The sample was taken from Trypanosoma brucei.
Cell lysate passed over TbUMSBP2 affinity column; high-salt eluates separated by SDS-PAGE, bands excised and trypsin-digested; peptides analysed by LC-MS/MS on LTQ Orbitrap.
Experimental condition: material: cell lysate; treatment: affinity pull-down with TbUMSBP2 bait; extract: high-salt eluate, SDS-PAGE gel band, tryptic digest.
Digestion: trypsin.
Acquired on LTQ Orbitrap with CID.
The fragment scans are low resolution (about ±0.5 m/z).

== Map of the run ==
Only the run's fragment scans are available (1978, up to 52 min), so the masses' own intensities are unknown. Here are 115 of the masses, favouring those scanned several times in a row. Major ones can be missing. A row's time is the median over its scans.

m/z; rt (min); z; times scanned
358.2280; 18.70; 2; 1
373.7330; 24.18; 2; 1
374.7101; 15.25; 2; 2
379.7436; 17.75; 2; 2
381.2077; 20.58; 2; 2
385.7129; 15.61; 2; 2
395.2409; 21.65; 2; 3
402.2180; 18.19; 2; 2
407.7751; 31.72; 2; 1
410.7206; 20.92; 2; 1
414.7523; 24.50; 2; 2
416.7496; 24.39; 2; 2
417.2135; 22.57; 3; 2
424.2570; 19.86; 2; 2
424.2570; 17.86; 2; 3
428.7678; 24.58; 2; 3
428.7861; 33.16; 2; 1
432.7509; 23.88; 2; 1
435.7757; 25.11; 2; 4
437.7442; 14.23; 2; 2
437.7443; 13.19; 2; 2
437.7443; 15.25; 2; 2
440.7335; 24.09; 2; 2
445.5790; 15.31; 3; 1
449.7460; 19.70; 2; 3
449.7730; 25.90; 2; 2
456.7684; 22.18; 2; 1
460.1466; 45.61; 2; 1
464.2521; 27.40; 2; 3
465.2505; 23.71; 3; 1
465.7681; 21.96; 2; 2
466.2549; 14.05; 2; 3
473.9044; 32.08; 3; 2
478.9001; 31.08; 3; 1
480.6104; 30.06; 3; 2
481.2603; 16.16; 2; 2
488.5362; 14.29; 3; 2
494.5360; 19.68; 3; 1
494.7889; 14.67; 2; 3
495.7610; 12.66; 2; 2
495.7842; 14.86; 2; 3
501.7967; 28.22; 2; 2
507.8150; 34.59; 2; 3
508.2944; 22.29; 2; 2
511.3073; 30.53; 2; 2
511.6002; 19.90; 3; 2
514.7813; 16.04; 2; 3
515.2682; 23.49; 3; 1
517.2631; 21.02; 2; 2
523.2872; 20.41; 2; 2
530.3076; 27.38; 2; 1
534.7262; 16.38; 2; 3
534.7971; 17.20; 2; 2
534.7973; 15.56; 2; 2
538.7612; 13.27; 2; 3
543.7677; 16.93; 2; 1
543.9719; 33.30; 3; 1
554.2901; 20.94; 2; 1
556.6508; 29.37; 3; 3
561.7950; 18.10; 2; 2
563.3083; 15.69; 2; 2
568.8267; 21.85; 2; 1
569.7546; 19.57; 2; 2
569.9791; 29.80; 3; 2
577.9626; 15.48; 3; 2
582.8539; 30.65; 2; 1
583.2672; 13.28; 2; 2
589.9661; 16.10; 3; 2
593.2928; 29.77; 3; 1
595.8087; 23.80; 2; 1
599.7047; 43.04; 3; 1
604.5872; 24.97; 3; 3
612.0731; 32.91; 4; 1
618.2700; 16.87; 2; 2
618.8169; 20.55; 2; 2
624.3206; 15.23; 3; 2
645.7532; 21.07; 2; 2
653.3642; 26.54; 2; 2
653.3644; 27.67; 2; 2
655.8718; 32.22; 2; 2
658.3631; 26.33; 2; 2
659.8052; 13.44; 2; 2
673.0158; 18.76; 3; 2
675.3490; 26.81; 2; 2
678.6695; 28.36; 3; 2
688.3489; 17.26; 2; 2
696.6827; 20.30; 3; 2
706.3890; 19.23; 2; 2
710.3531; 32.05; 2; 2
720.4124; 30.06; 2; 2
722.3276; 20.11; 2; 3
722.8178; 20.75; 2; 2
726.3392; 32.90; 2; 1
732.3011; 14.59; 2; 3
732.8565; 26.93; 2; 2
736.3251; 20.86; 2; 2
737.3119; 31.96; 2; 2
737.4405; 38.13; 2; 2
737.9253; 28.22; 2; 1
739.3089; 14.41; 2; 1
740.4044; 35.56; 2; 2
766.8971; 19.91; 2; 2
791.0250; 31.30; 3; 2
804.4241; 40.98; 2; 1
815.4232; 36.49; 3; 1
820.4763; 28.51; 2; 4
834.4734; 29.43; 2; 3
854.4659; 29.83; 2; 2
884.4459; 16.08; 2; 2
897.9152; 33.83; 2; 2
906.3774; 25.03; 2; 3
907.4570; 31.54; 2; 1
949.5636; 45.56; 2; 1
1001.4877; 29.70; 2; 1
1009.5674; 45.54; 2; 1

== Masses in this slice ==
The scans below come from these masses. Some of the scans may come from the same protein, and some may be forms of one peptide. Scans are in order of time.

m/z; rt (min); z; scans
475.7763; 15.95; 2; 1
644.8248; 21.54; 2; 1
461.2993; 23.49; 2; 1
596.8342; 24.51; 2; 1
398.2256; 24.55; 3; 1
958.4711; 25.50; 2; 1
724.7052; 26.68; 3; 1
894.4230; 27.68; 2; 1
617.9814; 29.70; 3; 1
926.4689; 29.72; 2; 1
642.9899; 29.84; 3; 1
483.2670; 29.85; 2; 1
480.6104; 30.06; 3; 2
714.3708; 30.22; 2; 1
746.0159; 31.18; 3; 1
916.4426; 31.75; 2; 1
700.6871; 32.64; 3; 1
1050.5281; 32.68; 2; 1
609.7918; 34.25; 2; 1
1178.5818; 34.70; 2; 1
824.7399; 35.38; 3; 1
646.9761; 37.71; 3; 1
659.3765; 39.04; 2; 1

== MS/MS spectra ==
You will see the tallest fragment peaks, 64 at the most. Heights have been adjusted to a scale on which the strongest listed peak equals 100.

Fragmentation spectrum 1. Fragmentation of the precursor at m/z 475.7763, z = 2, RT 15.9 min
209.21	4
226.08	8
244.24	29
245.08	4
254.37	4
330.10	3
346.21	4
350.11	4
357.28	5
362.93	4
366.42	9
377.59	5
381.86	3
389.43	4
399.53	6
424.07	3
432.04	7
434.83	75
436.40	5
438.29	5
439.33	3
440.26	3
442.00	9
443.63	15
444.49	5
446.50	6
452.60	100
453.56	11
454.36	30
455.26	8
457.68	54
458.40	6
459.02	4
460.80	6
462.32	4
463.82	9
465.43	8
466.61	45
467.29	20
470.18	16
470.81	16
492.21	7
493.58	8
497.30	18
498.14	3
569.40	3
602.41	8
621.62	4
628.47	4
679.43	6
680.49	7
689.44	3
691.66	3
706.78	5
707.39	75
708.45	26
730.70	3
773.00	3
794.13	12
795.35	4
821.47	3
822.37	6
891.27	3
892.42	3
Fragment annotation: 244.24 y2+; 357.28 y3+; 454.36 y4+; 497.30 b4+; 707.39 b6+; 680.49 y6-NH3+; 689.44 b6-H2O+; 466.61 precursor-H2O++; 455.26 y4+ isotope; 498.14 b4+ isotope; 708.45 b6+ isotope
Peptide matches:
  RPNEPLPK: high

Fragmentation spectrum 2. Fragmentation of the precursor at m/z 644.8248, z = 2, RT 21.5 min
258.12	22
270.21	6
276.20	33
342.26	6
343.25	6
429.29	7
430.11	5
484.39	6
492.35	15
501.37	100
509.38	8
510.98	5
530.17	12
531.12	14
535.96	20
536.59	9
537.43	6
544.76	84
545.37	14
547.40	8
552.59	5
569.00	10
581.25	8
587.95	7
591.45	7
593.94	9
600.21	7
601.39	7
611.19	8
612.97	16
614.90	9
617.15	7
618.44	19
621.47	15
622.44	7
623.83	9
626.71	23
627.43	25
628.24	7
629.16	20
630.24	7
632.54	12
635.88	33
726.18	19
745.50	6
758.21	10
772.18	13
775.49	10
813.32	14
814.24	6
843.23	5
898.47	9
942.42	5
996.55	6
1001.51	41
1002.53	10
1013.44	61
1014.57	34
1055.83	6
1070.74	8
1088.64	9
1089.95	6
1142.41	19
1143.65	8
Fragment annotation: 276.20 y2+; 547.40 y4+; 775.49 y6+; 1001.51 y8+; 501.37 y8++; 1088.64 y9+; 544.76 y9++; 629.16 b6+; 898.47 b8+; 1013.44 b9+; 1142.41 b10+; 258.12 y2-H2O+; 530.17 y4-NH3+; 270.21 b3-H2O+; 611.19 b6-H2O+; 996.55 b9-NH3+; 635.88 precursor-H2O++; 630.24 b6+ isotope; 1002.53 y8+ isotope; 1014.57 b9+ isotope
Peptide matches:
  SLSPEDIRDEK: high

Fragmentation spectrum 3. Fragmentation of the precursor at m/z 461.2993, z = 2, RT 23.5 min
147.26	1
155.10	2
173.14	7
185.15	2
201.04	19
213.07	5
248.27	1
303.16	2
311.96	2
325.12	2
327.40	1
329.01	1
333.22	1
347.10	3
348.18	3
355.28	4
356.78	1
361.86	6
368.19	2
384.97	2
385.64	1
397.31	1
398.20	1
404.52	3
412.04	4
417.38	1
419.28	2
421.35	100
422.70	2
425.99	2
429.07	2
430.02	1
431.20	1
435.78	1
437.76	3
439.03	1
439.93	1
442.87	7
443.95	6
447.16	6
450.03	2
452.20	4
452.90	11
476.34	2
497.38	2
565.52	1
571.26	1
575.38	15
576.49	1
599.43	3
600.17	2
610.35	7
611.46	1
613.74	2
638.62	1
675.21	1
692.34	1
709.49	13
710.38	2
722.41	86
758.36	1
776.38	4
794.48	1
Fragment annotation: 709.49 y6+; 355.28 y6++; 412.04 y7++; 213.07 b2+; 452.20 precursor-H2O++; 710.38 y6+ isotope
Peptide matches:
  VLVINVHK: fairly high

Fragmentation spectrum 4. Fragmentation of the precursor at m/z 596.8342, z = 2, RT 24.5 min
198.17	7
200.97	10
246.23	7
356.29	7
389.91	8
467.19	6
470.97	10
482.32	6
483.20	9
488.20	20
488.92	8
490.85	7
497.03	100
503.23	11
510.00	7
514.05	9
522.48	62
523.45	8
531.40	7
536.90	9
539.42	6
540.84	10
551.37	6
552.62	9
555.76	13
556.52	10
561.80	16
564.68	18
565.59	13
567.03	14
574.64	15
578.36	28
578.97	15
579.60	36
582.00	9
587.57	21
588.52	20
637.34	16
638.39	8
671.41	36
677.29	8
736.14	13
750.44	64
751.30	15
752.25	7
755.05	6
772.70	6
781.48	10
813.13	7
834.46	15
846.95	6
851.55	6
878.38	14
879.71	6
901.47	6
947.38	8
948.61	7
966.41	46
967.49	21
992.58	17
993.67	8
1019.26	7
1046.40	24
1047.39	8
Fragment annotation: 246.23 y2+; 522.48 y4+; 637.34 y5+; 750.44 y6+; 878.38 y7+; 992.58 y8+; 497.03 y8++; 200.97 b2+; 671.41 b6+; 834.46 b7+; 947.38 b8+; 1046.40 b9+; 539.42 b5-NH3+; 523.45 y4+ isotope; 638.39 y5+ isotope; 751.30 y6+ isotope; 993.67 y8+ isotope; 1047.39 b9+ isotope
Peptide matches:
  AENKIDYLVK: high

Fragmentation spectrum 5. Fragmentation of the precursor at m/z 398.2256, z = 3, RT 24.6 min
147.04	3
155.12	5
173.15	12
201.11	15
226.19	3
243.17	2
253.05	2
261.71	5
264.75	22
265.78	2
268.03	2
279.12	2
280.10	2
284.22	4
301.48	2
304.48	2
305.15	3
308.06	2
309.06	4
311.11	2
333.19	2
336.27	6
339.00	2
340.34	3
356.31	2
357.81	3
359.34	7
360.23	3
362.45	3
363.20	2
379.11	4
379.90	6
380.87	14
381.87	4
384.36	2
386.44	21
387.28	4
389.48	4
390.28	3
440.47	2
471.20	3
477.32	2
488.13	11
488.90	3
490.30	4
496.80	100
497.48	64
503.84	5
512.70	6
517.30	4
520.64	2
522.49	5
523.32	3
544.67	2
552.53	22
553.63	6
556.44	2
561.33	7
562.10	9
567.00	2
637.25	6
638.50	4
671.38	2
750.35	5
The same neutral mass as scan 4, at another charge and at about the same time. Shared peaks include scan 4's b2+, b6+, y4+ and y8++.
Fragment annotation: 147.04 y1+; 359.34 y3+; 522.49 y4+; 496.80 y8++; 201.11 b2+; 556.44 b5+; 671.38 b6+; 552.53 y9-H2O++; 173.15 a2+; 488.13 y8-H2O++ or y8-NH3++
Peptide matches:
  AENKIDYLVK: high

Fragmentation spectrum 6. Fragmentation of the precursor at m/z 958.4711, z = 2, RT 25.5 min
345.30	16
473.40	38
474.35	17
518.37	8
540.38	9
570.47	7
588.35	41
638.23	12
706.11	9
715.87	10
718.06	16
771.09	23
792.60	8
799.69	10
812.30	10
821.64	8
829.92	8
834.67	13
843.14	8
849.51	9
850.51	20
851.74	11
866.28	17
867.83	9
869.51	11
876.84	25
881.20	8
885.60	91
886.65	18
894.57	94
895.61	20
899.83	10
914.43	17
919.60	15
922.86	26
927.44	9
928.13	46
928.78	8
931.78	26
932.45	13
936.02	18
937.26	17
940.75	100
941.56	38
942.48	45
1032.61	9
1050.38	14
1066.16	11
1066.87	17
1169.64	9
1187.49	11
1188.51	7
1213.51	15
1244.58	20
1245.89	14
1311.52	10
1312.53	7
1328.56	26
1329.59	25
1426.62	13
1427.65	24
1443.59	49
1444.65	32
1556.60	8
Fragment annotation: 473.40 y4+; 588.35 y5+; 850.51 y7+; 1187.49 y10+; 1244.58 y11+; 866.28 b9+; 1213.51 b12+; 1328.56 b13+; 1443.59 b14+; 1556.60 b15+; 885.60 b17++; 570.47 y5-H2O+; 932.45 y8-NH3+; 843.14 y16-H2O++; 1311.52 b13-NH3+; 1426.62 b14-NH3+; 1188.51 y10+ isotope; 1312.53 b13-NH3+ isotope; 1329.59 b13+ isotope; 1444.65 b14+ isotope
Peptide matches:
  VNSGENAGHTVFDDIGRK: high

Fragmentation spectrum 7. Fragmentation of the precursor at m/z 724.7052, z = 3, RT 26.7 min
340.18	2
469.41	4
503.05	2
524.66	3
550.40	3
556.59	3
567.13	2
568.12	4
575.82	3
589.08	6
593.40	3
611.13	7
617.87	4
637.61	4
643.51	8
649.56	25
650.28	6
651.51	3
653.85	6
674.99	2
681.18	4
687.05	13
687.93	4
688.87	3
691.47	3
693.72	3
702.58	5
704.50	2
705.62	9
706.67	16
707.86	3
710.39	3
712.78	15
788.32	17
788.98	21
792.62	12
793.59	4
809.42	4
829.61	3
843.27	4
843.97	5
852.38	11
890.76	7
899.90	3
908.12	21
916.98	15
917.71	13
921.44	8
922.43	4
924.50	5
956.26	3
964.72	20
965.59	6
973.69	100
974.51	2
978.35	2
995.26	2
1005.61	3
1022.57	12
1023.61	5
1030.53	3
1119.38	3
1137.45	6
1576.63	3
Fragment annotation: 705.62 y6+; 792.62 y7+; 921.44 y8+; 1022.57 y9+; 1137.45 y10+; 788.32 y14++; 852.38 y15++; 916.98 y16++; 973.69 y17++; 649.56 y17+++; 687.05 y18+++; 469.41 b4+; 575.82 b10++; 956.26 b17++; 908.12 y16-H2O++; 964.72 y17-H2O++; 793.59 y7+ isotope; 922.43 y8+ isotope; 1023.61 y9+ isotope
Peptide matches:
  IIIEKPFGHDTESSNELSR: high

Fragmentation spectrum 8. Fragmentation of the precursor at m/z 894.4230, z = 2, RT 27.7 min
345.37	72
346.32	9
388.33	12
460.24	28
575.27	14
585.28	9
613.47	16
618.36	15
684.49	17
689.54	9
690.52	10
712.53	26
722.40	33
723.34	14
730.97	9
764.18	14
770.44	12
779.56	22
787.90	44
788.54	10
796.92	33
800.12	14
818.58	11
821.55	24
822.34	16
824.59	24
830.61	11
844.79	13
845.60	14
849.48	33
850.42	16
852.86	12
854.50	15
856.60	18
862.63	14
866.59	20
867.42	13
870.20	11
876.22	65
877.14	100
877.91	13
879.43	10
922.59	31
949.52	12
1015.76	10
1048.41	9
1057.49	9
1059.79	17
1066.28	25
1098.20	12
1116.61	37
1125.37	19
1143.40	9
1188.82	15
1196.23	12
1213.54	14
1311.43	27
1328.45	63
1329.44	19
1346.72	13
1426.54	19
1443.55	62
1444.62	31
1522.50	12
Compared with scan 6, the neutral mass is about 128.10 Da lighter. Shared peaks include that scan's b9+, b12+, b13+ and b14+. Shifted by that mass: that scan's y4+ to 345.37 (y3+ here), y5+ to 460.24 (y4+ here), y7+ to 722.40 (y6+ here), y10+ to 1059.79 (y9+ here), y11+ to 1116.61 (y10+ here).
Fragment annotation: 345.37 y3+; 460.24 y4+; 575.27 y5+; 722.40 y6+; 821.55 y7+; 922.59 y8+; 1059.79 y9+; 1116.61 y10+; 787.90 y15++; 866.59 b9+; 1213.54 b12+; 1328.45 b13+; 1443.55 b14+; 849.48 b9-NH3+; 949.52 b10-H2O+; 1048.41 b11-H2O+; 723.34 y6+ isotope; 850.42 b9-NH3+ isotope; 867.42 b9+ isotope; 1329.44 b13+ isotope; 1444.62 b14+ isotope
Peptide matches:
  VNSGENAGHTVFDDIGR: high

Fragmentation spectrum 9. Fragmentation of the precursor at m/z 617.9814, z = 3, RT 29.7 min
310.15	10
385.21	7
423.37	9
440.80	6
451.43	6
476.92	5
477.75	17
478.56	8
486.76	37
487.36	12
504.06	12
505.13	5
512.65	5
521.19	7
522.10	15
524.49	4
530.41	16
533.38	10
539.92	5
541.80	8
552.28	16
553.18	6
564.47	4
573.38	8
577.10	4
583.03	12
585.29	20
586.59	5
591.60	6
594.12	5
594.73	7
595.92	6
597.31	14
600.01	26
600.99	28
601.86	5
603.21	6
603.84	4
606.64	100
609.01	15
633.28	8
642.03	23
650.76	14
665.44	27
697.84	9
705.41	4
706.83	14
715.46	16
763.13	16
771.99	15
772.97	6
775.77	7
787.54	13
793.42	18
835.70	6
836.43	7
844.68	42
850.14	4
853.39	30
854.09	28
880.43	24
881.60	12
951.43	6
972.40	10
Fragment annotation: 310.15 y2+; 423.37 y3+; 552.28 y4+; 665.44 y5+; 793.42 y6+; 880.43 y7+; 440.80 y7++; 951.43 y8+; 533.38 y9++; 451.43 b8++; 972.40 b9+; 486.76 b9++; 530.41 b10++; 650.76 b12++; 715.46 b13++; 771.99 b14++; 853.39 b15++; 477.75 b9-H2O++; 585.29 b11-H2O++; 642.03 b12-H2O++; 844.68 b15-H2O++; 553.18 y4+ isotope; 881.60 y7+ isotope
Peptide matches:
  HNYTLGTNASQLELYK: high

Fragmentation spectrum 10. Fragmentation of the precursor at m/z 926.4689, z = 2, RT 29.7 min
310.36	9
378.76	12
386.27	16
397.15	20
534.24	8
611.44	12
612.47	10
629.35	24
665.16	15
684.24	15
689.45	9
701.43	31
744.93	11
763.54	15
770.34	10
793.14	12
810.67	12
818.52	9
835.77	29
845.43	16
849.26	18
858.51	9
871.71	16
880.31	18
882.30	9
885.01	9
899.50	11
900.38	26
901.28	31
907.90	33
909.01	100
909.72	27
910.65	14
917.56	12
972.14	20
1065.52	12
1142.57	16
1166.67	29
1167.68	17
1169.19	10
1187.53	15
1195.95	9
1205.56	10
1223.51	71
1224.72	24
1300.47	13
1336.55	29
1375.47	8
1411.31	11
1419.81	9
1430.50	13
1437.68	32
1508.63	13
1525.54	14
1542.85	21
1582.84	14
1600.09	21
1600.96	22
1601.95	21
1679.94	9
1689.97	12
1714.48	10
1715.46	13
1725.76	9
Same neutral mass as scan 9, in a different charge state and at about the same time. The peaks in common include scan 9's y5+, y6+ and y7+.
Fragment annotation: 665.16 y5+; 793.14 y6+; 880.31 y7+; 1065.52 y9+; 1166.67 y10+; 1223.51 y11+; 1336.55 y12+; 1437.68 y13+; 629.35 b5+; 901.28 b8+; 1187.53 b11+; 1300.47 b12+; 1542.85 b14+; 534.24 y4-H2O+; 1205.56 y11-H2O+; 397.15 b3-H2O+; 770.34 b7-NH3+; 1525.54 b14-NH3+; 917.56 precursor-H2O++; 1167.68 y10+ isotope
Peptide matches:
  HNYTLGTNASQLELYK: high

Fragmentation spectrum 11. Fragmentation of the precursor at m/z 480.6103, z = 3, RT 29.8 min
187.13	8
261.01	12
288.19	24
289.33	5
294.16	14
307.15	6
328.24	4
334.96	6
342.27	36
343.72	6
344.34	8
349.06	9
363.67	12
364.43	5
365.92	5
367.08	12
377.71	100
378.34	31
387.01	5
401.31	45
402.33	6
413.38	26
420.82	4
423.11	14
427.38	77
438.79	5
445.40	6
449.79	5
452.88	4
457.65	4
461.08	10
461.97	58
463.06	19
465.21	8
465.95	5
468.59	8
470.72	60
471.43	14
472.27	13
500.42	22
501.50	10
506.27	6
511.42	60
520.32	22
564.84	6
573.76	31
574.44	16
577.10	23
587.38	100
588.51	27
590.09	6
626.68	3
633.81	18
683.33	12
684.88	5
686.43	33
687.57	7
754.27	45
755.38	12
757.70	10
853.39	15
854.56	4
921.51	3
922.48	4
Fragment annotation: 288.19 y2+; 401.31 y3+; 500.42 y4+; 587.38 y5+; 686.43 y6+; 343.72 y6++; 461.08 y8++; 573.76 y10++; 294.16 b2+; 683.33 b5+; 342.27 b5++; 754.27 b6+; 377.71 b6++; 853.39 b7+; 427.38 b7++; 470.72 b8++; 577.10 b10++; 564.84 y10-H2O++; 922.48 b8-H2O+; 511.42 b9-H2O++; 520.32 b4+ or b9++; 402.33 y3+ isotope; 501.50 y4+ isotope; 588.51 y5+ isotope; 687.57 y6+ isotope; 755.38 b6+ isotope; 854.56 b7+ isotope
Peptide matches:
  RHPEYAVSVLLR: high

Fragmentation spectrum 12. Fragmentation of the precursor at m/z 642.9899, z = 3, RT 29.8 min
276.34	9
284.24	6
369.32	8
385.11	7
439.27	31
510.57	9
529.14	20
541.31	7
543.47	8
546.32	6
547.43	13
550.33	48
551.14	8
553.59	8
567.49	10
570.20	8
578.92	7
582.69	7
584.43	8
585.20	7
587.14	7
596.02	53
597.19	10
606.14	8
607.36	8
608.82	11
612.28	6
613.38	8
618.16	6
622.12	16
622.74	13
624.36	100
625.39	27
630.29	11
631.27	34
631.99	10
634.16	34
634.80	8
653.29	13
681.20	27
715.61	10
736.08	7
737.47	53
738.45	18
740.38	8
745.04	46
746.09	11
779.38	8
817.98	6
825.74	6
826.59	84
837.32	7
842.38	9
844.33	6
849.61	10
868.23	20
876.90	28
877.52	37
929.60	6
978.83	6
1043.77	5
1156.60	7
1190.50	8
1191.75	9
Fragment annotation: 276.34 y2+; 439.27 y3+; 567.49 y4+; 284.24 y4++; 624.36 y5+; 737.47 y6+; 369.32 y6++; 740.38 y13++; 546.32 b10++; 1190.50 b11+; 596.02 b11++; 681.20 b13++; 745.04 b14++; 826.59 b15++; 876.90 b16++; 550.33 y4-NH3+; 607.36 y5-NH3+; 736.08 b14-H2O++; 547.43 b5+ or y9-H2O++; 551.14 y4-NH3+ isotope; 625.39 y5+ isotope; 738.45 y6+ isotope
Peptide matches:
  HVNPVTPADC[+57.0215]VLGQYTR: high

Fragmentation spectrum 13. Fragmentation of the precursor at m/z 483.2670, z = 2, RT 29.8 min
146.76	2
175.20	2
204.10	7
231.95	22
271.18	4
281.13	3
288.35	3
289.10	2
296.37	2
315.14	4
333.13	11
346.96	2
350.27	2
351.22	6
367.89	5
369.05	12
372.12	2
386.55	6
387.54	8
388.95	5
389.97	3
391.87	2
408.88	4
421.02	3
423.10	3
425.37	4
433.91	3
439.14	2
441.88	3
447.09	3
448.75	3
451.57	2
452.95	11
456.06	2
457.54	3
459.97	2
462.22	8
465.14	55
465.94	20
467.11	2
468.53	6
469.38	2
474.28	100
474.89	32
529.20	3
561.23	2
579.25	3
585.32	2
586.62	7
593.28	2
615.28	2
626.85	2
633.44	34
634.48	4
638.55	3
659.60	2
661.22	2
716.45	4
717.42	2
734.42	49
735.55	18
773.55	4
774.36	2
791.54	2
Fragment annotation: 175.20 y1+; 288.35 y2+; 633.44 y5+; 734.42 y6+; 231.95 b2+; 333.13 b3+; 579.25 b5+; 271.18 y2-NH3+; 716.45 y6-H2O+; 315.14 b3-H2O+; 462.22 b4-H2O+; 561.23 b5-H2O+; 204.10 a2+; 474.28 precursor-H2O++; 634.48 y5+ isotope; 735.55 y6+ isotope
Peptide matches:
  C[+57.0215]ATFVVLR: medium

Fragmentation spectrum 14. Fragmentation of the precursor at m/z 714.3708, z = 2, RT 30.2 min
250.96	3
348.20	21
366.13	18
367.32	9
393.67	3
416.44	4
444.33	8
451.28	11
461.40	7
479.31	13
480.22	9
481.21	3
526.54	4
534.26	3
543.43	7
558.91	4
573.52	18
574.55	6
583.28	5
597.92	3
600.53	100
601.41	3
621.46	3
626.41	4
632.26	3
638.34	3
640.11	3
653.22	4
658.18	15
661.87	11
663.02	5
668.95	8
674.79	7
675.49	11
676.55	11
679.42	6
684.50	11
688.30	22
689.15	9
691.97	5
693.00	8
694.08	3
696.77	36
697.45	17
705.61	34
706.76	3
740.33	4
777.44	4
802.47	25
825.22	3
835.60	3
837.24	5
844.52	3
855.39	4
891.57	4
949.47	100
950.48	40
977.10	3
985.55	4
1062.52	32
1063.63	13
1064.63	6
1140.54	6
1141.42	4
Fragment annotation: 444.33 y4+; 573.52 y5+; 688.30 y6+; 802.47 y7+; 949.47 y8+; 1062.52 y9+; 600.53 y10++; 658.18 y11++; 366.13 b3+; 479.31 b4+; 626.41 b5+; 740.33 b6+; 855.39 b7+; 1140.54 b10+; 348.20 b3-H2O+; 461.40 b4-H2O+; 451.28 a4+; 705.61 precursor-H2O++; 574.55 y5+ isotope; 689.15 y6+ isotope; 950.48 y8+ isotope; 1063.63 y9+ isotope; 1141.42 b10+ isotope
Peptide matches:
  LDHIFNDEGVLR: high

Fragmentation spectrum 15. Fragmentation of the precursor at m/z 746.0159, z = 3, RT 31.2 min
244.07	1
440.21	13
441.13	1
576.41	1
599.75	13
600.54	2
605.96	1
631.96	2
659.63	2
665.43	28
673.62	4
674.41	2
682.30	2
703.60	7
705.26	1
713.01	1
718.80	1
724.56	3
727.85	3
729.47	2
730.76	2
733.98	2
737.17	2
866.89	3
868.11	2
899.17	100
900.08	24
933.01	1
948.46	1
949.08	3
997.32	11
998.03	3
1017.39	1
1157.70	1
Fragment annotation: 899.17 y14++; 599.75 y14+++; 997.32 y16++; 665.43 y16+++; 703.60 y17+++; 440.21 b5+; 729.47 b13++; 441.13 b5+ isotope
Peptide matches:
  AGDPVPC[+57.0215]EM[+15.9949]ALYHC[+57.0215]YPIVK: fairly high

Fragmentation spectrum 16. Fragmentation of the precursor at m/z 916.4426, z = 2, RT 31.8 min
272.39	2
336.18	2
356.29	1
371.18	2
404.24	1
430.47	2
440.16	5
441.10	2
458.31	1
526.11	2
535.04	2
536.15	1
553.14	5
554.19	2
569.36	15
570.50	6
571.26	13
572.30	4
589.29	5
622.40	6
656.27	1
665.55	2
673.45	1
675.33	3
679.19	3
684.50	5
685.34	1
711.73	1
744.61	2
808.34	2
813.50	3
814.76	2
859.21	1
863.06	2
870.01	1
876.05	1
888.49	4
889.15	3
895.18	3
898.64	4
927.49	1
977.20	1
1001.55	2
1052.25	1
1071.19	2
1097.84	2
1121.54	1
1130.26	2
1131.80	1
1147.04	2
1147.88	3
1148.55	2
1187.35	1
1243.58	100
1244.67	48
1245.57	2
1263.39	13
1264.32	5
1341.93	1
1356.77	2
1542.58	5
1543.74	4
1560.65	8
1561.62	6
Fragment annotation: 272.39 y2+; 569.36 y5+; 684.50 y6+; 813.50 y7+; 1243.58 y11+; 622.40 y11++; 1356.77 y12+; 679.19 y12++; 589.29 b6+; 1263.39 b12+; 1560.65 b15+; 571.26 b6-H2O+; 888.49 b9-H2O+; 1542.58 b15-H2O+; 570.50 y5+ isotope; 572.30 b6-H2O+ isotope; 685.34 y6+ isotope; 1244.67 y11+ isotope; 1264.32 b12+ isotope; 1543.74 b15-H2O+ isotope; 1561.62 b15+ isotope
Peptide matches:
  SEDGSIPGYLEDPTVPR: high

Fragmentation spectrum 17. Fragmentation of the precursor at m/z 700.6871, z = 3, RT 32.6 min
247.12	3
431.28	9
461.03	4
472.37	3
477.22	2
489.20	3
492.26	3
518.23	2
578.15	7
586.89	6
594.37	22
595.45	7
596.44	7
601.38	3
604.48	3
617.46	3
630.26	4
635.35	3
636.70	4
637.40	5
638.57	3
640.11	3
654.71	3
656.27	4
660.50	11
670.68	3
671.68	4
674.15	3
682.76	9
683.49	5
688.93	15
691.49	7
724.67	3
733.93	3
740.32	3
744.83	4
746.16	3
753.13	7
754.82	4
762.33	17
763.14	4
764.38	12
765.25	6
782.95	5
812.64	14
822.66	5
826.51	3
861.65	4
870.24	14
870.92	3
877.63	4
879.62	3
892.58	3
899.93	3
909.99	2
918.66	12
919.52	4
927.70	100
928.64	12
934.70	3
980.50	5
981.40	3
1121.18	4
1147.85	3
Fragment annotation: 431.28 y3+; 594.37 y4+; 980.50 y8+; 762.33 y13++; 812.64 y14++; 870.24 y15++; 927.70 y16++; 247.12 b2+; 477.22 b4+; 635.35 b6+; 918.66 y16-H2O++; 764.38 b7-H2O+; 595.45 y4+ isotope; 765.25 b7-H2O+ isotope; 981.40 y8+ isotope
Peptide matches:
  FVDDTGFKPLTGDIYQQR: high

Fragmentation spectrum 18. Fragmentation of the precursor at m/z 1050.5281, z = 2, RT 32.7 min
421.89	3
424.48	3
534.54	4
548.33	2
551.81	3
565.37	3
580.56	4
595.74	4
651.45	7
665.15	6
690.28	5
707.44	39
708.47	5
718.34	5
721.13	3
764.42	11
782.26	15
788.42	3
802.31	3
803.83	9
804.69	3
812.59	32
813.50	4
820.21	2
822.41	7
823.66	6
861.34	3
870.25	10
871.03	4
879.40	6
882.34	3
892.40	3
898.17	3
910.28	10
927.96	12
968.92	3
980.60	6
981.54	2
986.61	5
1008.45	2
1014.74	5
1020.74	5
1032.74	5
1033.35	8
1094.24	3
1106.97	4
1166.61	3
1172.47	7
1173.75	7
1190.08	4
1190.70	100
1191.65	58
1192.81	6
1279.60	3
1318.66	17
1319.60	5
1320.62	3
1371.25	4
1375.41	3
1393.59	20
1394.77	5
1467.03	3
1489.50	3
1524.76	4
Fragment annotation: 707.44 y5+; 822.41 y6+; 879.40 y7+; 1190.70 y10+; 595.74 y10++; 1318.66 y11+; 812.59 y14++; 870.25 y15++; 782.26 b7+; 910.28 b8+; 1393.59 b13+; 690.28 y5-NH3+; 764.42 b7-H2O+; 892.40 b8-H2O+; 882.34 a8+; 803.83 y14-H2O++ or y14-NH3++; 708.47 y5+ isotope; 1191.65 y10+ isotope; 1319.60 y11+ isotope; 1394.77 b13+ isotope
Peptide matches:
  FVDDTGFKPLTGDIYQQR: fairly high

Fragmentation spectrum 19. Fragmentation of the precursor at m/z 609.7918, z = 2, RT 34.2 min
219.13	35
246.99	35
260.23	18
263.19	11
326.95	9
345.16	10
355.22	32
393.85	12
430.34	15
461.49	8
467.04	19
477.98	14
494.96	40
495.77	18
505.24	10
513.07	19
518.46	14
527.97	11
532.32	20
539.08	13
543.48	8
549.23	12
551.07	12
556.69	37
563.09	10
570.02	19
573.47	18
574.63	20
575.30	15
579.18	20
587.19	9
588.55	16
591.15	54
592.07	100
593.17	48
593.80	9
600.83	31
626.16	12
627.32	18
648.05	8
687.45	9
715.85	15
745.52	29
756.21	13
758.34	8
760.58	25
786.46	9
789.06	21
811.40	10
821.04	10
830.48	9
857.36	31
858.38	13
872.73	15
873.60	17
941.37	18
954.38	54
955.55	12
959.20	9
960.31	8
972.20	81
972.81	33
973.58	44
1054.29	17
Fragment annotation: 260.23 y2+; 430.34 y4+; 756.21 y6+; 857.36 y7+; 972.20 y8+; 246.99 b2+; 626.16 b5+; 789.06 b6+; 959.20 b8+; 355.22 y3-H2O+; 543.48 y9-H2O++; 941.37 b8-H2O+; 1054.29 b9-H2O+; 219.13 a2+; 600.83 precursor-H2O++; 858.38 y7+ isotope
Peptide matches:
  DMDTYYGLLK: high

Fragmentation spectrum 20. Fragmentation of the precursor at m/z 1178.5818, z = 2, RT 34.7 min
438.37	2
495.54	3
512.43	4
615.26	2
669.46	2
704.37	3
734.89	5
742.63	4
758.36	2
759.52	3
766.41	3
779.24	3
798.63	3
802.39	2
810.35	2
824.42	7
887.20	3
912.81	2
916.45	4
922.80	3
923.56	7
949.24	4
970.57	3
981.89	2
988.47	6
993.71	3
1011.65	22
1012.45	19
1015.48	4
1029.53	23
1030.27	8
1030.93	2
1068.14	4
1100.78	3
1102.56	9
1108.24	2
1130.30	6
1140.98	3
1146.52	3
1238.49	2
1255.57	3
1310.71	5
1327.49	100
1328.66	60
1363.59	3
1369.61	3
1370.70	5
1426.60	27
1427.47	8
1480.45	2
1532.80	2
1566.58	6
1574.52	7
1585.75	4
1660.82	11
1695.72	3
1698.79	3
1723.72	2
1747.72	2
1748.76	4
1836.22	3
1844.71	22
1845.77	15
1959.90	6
Fragment annotation: 824.42 y7+; 1102.56 y9+; 1327.49 y11+; 1426.60 y12+; 1660.82 y14+; 1747.72 y15+; 1844.71 y16+; 1015.48 y18++; 1100.78 y20++; 512.43 b6+; 1029.53 b11+; 1369.61 b14+; 1532.80 b15+; 1695.72 b16+; 970.57 y8-NH3+; 1310.71 y11-NH3+; 766.41 b9-NH3+; 1011.65 b11-H2O+; 1328.66 y11+ isotope; 1427.47 y12+ isotope; 1845.77 y16+ isotope
Peptide matches:
  VGIGANPSSFVPQDYYSAQDIK: high

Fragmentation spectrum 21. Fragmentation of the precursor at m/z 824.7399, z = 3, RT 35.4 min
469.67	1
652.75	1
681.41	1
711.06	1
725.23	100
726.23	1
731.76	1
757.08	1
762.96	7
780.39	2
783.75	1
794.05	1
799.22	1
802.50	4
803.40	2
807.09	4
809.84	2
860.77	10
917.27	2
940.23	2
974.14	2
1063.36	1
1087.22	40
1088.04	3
Fragment annotation: none made
Peptide matches: unassigned

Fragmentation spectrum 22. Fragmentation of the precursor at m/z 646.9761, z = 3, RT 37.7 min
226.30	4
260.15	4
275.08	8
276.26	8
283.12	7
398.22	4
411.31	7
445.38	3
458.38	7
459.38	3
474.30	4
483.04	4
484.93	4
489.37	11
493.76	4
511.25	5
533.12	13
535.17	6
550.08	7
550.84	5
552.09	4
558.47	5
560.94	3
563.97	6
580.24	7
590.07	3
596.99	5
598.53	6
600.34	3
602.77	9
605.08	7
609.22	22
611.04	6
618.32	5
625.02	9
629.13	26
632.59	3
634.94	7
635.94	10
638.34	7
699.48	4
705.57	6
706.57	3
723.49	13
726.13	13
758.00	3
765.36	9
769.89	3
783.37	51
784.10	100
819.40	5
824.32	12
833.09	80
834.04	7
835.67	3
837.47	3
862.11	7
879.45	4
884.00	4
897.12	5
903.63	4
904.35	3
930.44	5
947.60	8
Fragment annotation: 411.31 y3+; 558.47 y4+; 705.57 y5+; 819.40 y6+; 947.60 y7+; 726.13 y11++; 783.37 y12++; 833.09 y13++; 275.08 b3+; 489.37 b5+; 879.45 b8+; 609.22 y14+++ or b11-H2O++; 824.32 y13-H2O++ or y13-NH3++; 706.57 y5+ isotope
Peptide matches:
  GGC[+57.0215]VDFDKIQNFFYTK: high

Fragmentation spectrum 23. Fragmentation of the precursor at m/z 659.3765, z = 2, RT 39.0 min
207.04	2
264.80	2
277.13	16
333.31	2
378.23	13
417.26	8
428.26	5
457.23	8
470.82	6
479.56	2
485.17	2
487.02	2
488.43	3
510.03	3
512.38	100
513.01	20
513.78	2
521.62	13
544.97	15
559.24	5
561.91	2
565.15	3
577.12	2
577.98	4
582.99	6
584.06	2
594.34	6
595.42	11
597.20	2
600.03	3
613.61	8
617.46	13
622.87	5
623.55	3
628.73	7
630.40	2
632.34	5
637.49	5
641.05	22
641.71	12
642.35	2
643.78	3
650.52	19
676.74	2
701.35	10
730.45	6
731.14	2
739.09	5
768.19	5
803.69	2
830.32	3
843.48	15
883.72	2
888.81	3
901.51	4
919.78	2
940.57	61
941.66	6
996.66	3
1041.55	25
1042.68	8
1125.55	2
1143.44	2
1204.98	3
Fragment annotation: 417.26 y3+; 488.43 y4+; 617.46 y5+; 730.45 y6+; 843.48 y7+; 940.57 y8+; 470.82 y8++; 1041.55 y9+; 521.62 y9++; 277.13 b2+; 378.23 b3+; 701.35 b6+; 901.51 b8+; 512.38 y9-H2O++; 457.23 b4-H2O+; 996.66 b9-H2O+; 1125.55 b10-H2O+; 650.52 precursor-H2O++; 941.66 y8+ isotope; 1042.68 y9+ isotope
Peptide matches:
  IYTPLLEAIER: high

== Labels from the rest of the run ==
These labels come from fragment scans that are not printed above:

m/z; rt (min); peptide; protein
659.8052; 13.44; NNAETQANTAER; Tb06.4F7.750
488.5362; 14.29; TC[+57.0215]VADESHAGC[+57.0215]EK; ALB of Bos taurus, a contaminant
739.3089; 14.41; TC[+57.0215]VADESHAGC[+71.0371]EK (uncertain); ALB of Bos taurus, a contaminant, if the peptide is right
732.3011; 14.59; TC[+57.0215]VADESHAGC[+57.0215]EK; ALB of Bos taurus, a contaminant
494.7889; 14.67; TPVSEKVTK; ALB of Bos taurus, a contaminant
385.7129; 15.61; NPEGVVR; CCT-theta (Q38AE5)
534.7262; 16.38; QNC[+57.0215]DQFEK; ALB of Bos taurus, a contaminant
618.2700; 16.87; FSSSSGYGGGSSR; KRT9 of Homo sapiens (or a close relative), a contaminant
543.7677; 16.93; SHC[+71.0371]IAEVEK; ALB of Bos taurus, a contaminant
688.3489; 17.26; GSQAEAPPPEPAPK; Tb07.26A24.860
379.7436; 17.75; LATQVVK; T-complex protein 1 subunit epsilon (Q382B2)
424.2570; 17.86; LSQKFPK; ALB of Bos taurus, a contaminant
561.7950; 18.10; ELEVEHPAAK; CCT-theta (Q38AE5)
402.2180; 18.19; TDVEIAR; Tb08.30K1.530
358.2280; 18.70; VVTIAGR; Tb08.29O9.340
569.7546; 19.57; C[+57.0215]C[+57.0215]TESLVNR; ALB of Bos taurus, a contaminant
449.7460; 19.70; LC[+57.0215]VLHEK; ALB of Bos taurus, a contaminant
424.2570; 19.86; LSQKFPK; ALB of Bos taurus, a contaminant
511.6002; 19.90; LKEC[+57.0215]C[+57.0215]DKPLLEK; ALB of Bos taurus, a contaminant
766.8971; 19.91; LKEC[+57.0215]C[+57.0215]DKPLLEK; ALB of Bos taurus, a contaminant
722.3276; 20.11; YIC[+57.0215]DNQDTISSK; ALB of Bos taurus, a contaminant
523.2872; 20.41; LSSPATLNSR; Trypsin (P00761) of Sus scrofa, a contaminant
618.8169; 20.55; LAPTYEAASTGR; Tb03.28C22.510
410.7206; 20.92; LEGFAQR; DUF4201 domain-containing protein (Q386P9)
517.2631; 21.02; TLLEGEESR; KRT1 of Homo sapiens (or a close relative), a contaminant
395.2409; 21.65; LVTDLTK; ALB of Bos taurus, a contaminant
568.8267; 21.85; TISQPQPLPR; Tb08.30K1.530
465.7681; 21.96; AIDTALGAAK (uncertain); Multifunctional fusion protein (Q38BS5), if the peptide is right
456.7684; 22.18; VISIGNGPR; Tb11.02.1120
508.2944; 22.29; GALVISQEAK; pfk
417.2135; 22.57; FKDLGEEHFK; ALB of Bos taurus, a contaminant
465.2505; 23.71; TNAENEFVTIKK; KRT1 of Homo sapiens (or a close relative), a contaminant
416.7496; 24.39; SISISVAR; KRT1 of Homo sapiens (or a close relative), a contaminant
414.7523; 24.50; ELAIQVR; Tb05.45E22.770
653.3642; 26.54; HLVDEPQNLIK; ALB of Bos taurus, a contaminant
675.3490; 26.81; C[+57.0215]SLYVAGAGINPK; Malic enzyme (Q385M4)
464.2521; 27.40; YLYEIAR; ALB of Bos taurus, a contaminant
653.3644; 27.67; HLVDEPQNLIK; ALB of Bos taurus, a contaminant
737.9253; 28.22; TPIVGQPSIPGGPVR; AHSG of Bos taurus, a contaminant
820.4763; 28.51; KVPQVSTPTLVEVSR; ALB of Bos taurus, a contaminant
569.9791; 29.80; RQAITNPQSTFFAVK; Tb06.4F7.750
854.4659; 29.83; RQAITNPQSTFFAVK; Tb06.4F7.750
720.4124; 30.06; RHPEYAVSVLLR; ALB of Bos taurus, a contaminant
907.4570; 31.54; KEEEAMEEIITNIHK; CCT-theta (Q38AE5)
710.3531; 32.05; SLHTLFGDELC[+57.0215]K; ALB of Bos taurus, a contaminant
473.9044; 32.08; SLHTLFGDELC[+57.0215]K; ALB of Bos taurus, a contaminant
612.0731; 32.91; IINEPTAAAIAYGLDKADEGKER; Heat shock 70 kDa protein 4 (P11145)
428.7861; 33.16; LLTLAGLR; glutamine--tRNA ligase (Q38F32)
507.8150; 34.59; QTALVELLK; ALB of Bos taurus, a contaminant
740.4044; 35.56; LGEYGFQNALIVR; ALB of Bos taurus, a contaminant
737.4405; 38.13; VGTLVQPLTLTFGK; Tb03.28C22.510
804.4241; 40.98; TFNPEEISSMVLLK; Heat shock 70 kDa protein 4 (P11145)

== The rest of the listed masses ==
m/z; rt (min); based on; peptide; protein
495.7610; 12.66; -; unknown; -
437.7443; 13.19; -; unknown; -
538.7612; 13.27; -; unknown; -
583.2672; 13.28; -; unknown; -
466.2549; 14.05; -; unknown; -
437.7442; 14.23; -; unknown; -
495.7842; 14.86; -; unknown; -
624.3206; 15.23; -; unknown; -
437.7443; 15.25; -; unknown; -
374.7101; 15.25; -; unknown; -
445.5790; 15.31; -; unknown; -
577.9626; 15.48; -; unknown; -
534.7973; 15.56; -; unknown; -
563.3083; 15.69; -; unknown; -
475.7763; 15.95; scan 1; RPNEPLPK; Tb11.02.1120
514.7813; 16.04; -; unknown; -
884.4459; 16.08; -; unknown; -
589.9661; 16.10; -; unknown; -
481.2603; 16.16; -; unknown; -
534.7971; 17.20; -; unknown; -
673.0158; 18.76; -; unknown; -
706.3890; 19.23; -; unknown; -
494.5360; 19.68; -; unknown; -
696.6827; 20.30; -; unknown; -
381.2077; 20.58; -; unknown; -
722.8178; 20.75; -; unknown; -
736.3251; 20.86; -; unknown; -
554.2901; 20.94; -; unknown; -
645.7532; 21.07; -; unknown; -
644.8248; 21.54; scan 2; SLSPEDIRDEK; Glucose-6-phosphate 1-dehydrogenase (Q38BZ6)
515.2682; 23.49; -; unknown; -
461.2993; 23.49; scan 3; VLVINVHK; Tb11.02.1120
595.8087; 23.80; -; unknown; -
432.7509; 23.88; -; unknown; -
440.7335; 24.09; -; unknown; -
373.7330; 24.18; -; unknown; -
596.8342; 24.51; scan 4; AENKIDYLVK; Tb11.02.1120
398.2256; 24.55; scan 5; AENKIDYLVK; Tb11.02.1120
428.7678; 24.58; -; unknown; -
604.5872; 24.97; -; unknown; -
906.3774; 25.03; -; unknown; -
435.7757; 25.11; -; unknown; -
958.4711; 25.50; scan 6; VNSGENAGHTVFDDIGRK; Tb11.02.1120
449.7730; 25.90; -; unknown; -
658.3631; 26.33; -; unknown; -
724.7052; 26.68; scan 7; IIIEKPFGHDTESSNELSR; Glucose-6-phosphate 1-dehydrogenase (Q38BZ6)
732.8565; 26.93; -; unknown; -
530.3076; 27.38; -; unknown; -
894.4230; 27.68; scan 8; VNSGENAGHTVFDDIGR; Tb11.02.1120
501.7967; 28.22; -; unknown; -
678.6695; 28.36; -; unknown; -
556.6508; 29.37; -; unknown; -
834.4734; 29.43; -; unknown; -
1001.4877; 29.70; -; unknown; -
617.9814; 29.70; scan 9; HNYTLGTNASQLELYK; Tb11.02.1120
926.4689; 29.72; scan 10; HNYTLGTNASQLELYK; Tb11.02.1120
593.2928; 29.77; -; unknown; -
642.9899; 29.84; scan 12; HVNPVTPADC[+57.0215]VLGQYTR; Glucose-6-phosphate 1-dehydrogenase (Q38BZ6)
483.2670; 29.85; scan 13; C[+57.0215]ATFVVLR (uncertain); Glucose-6-phosphate 1-dehydrogenase (Q38BZ6), if the peptide is right
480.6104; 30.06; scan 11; RHPEYAVSVLLR; ALB of Bos taurus, a contaminant
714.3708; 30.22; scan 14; LDHIFNDEGVLR; Tb11.02.1120
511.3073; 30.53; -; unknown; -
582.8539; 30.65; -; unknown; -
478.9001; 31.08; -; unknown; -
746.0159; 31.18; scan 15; AGDPVPC[+57.0215]EM[+15.9949]ALYHC[+57.0215]YPIVK; Tb11.02.1120
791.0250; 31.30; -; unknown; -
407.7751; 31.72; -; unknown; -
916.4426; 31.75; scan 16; SEDGSIPGYLEDPTVPR; Glucose-6-phosphate 1-dehydrogenase (Q38BZ6)
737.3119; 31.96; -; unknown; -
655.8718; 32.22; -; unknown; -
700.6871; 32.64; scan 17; FVDDTGFKPLTGDIYQQR; Glucose-6-phosphate 1-dehydrogenase (Q38BZ6)
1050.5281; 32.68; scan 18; FVDDTGFKPLTGDIYQQR; Glucose-6-phosphate 1-dehydrogenase (Q38BZ6)
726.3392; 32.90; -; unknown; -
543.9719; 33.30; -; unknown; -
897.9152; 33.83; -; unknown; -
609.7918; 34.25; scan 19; DMDTYYGLLK; Tb11.02.1120
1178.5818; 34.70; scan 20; VGIGANPSSFVPQDYYSAQDIK; Tb11.02.1120
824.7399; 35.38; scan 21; unknown; -
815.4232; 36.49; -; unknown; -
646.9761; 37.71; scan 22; GGC[+57.0215]VDFDKIQNFFYTK; Tb11.02.1120
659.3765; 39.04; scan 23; IYTPLLEAIER; Glucose-6-phosphate 1-dehydrogenase (Q38BZ6)
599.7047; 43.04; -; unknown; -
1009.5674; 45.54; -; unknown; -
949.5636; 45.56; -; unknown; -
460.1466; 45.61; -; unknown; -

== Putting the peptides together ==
- Scans 1, 3, 4, 5, 6, 8, 9, 10, 14, 15, 19, 20 and 22: 11 peptides of Adenylosuccinate synthetase (Tb11.02.1120, Q386E7). These scans cover residues 12-27, 97-114, 208-219, 225-234, 268-277, 353-360, 367-388, 396-411, 527-545 and 561-568 of its 602 residues.
- Scans 2, 7, 12, 16, 17, 18 and 23: 6 peptides of Glucose-6-phosphate 1-dehydrogenase (Tb10.70.5200, Q38BZ6). These scans cover residues 213-231, 324-334, 340-373, 505-515 and 536-553 of its 558 residues. Scan 13 may belong here too.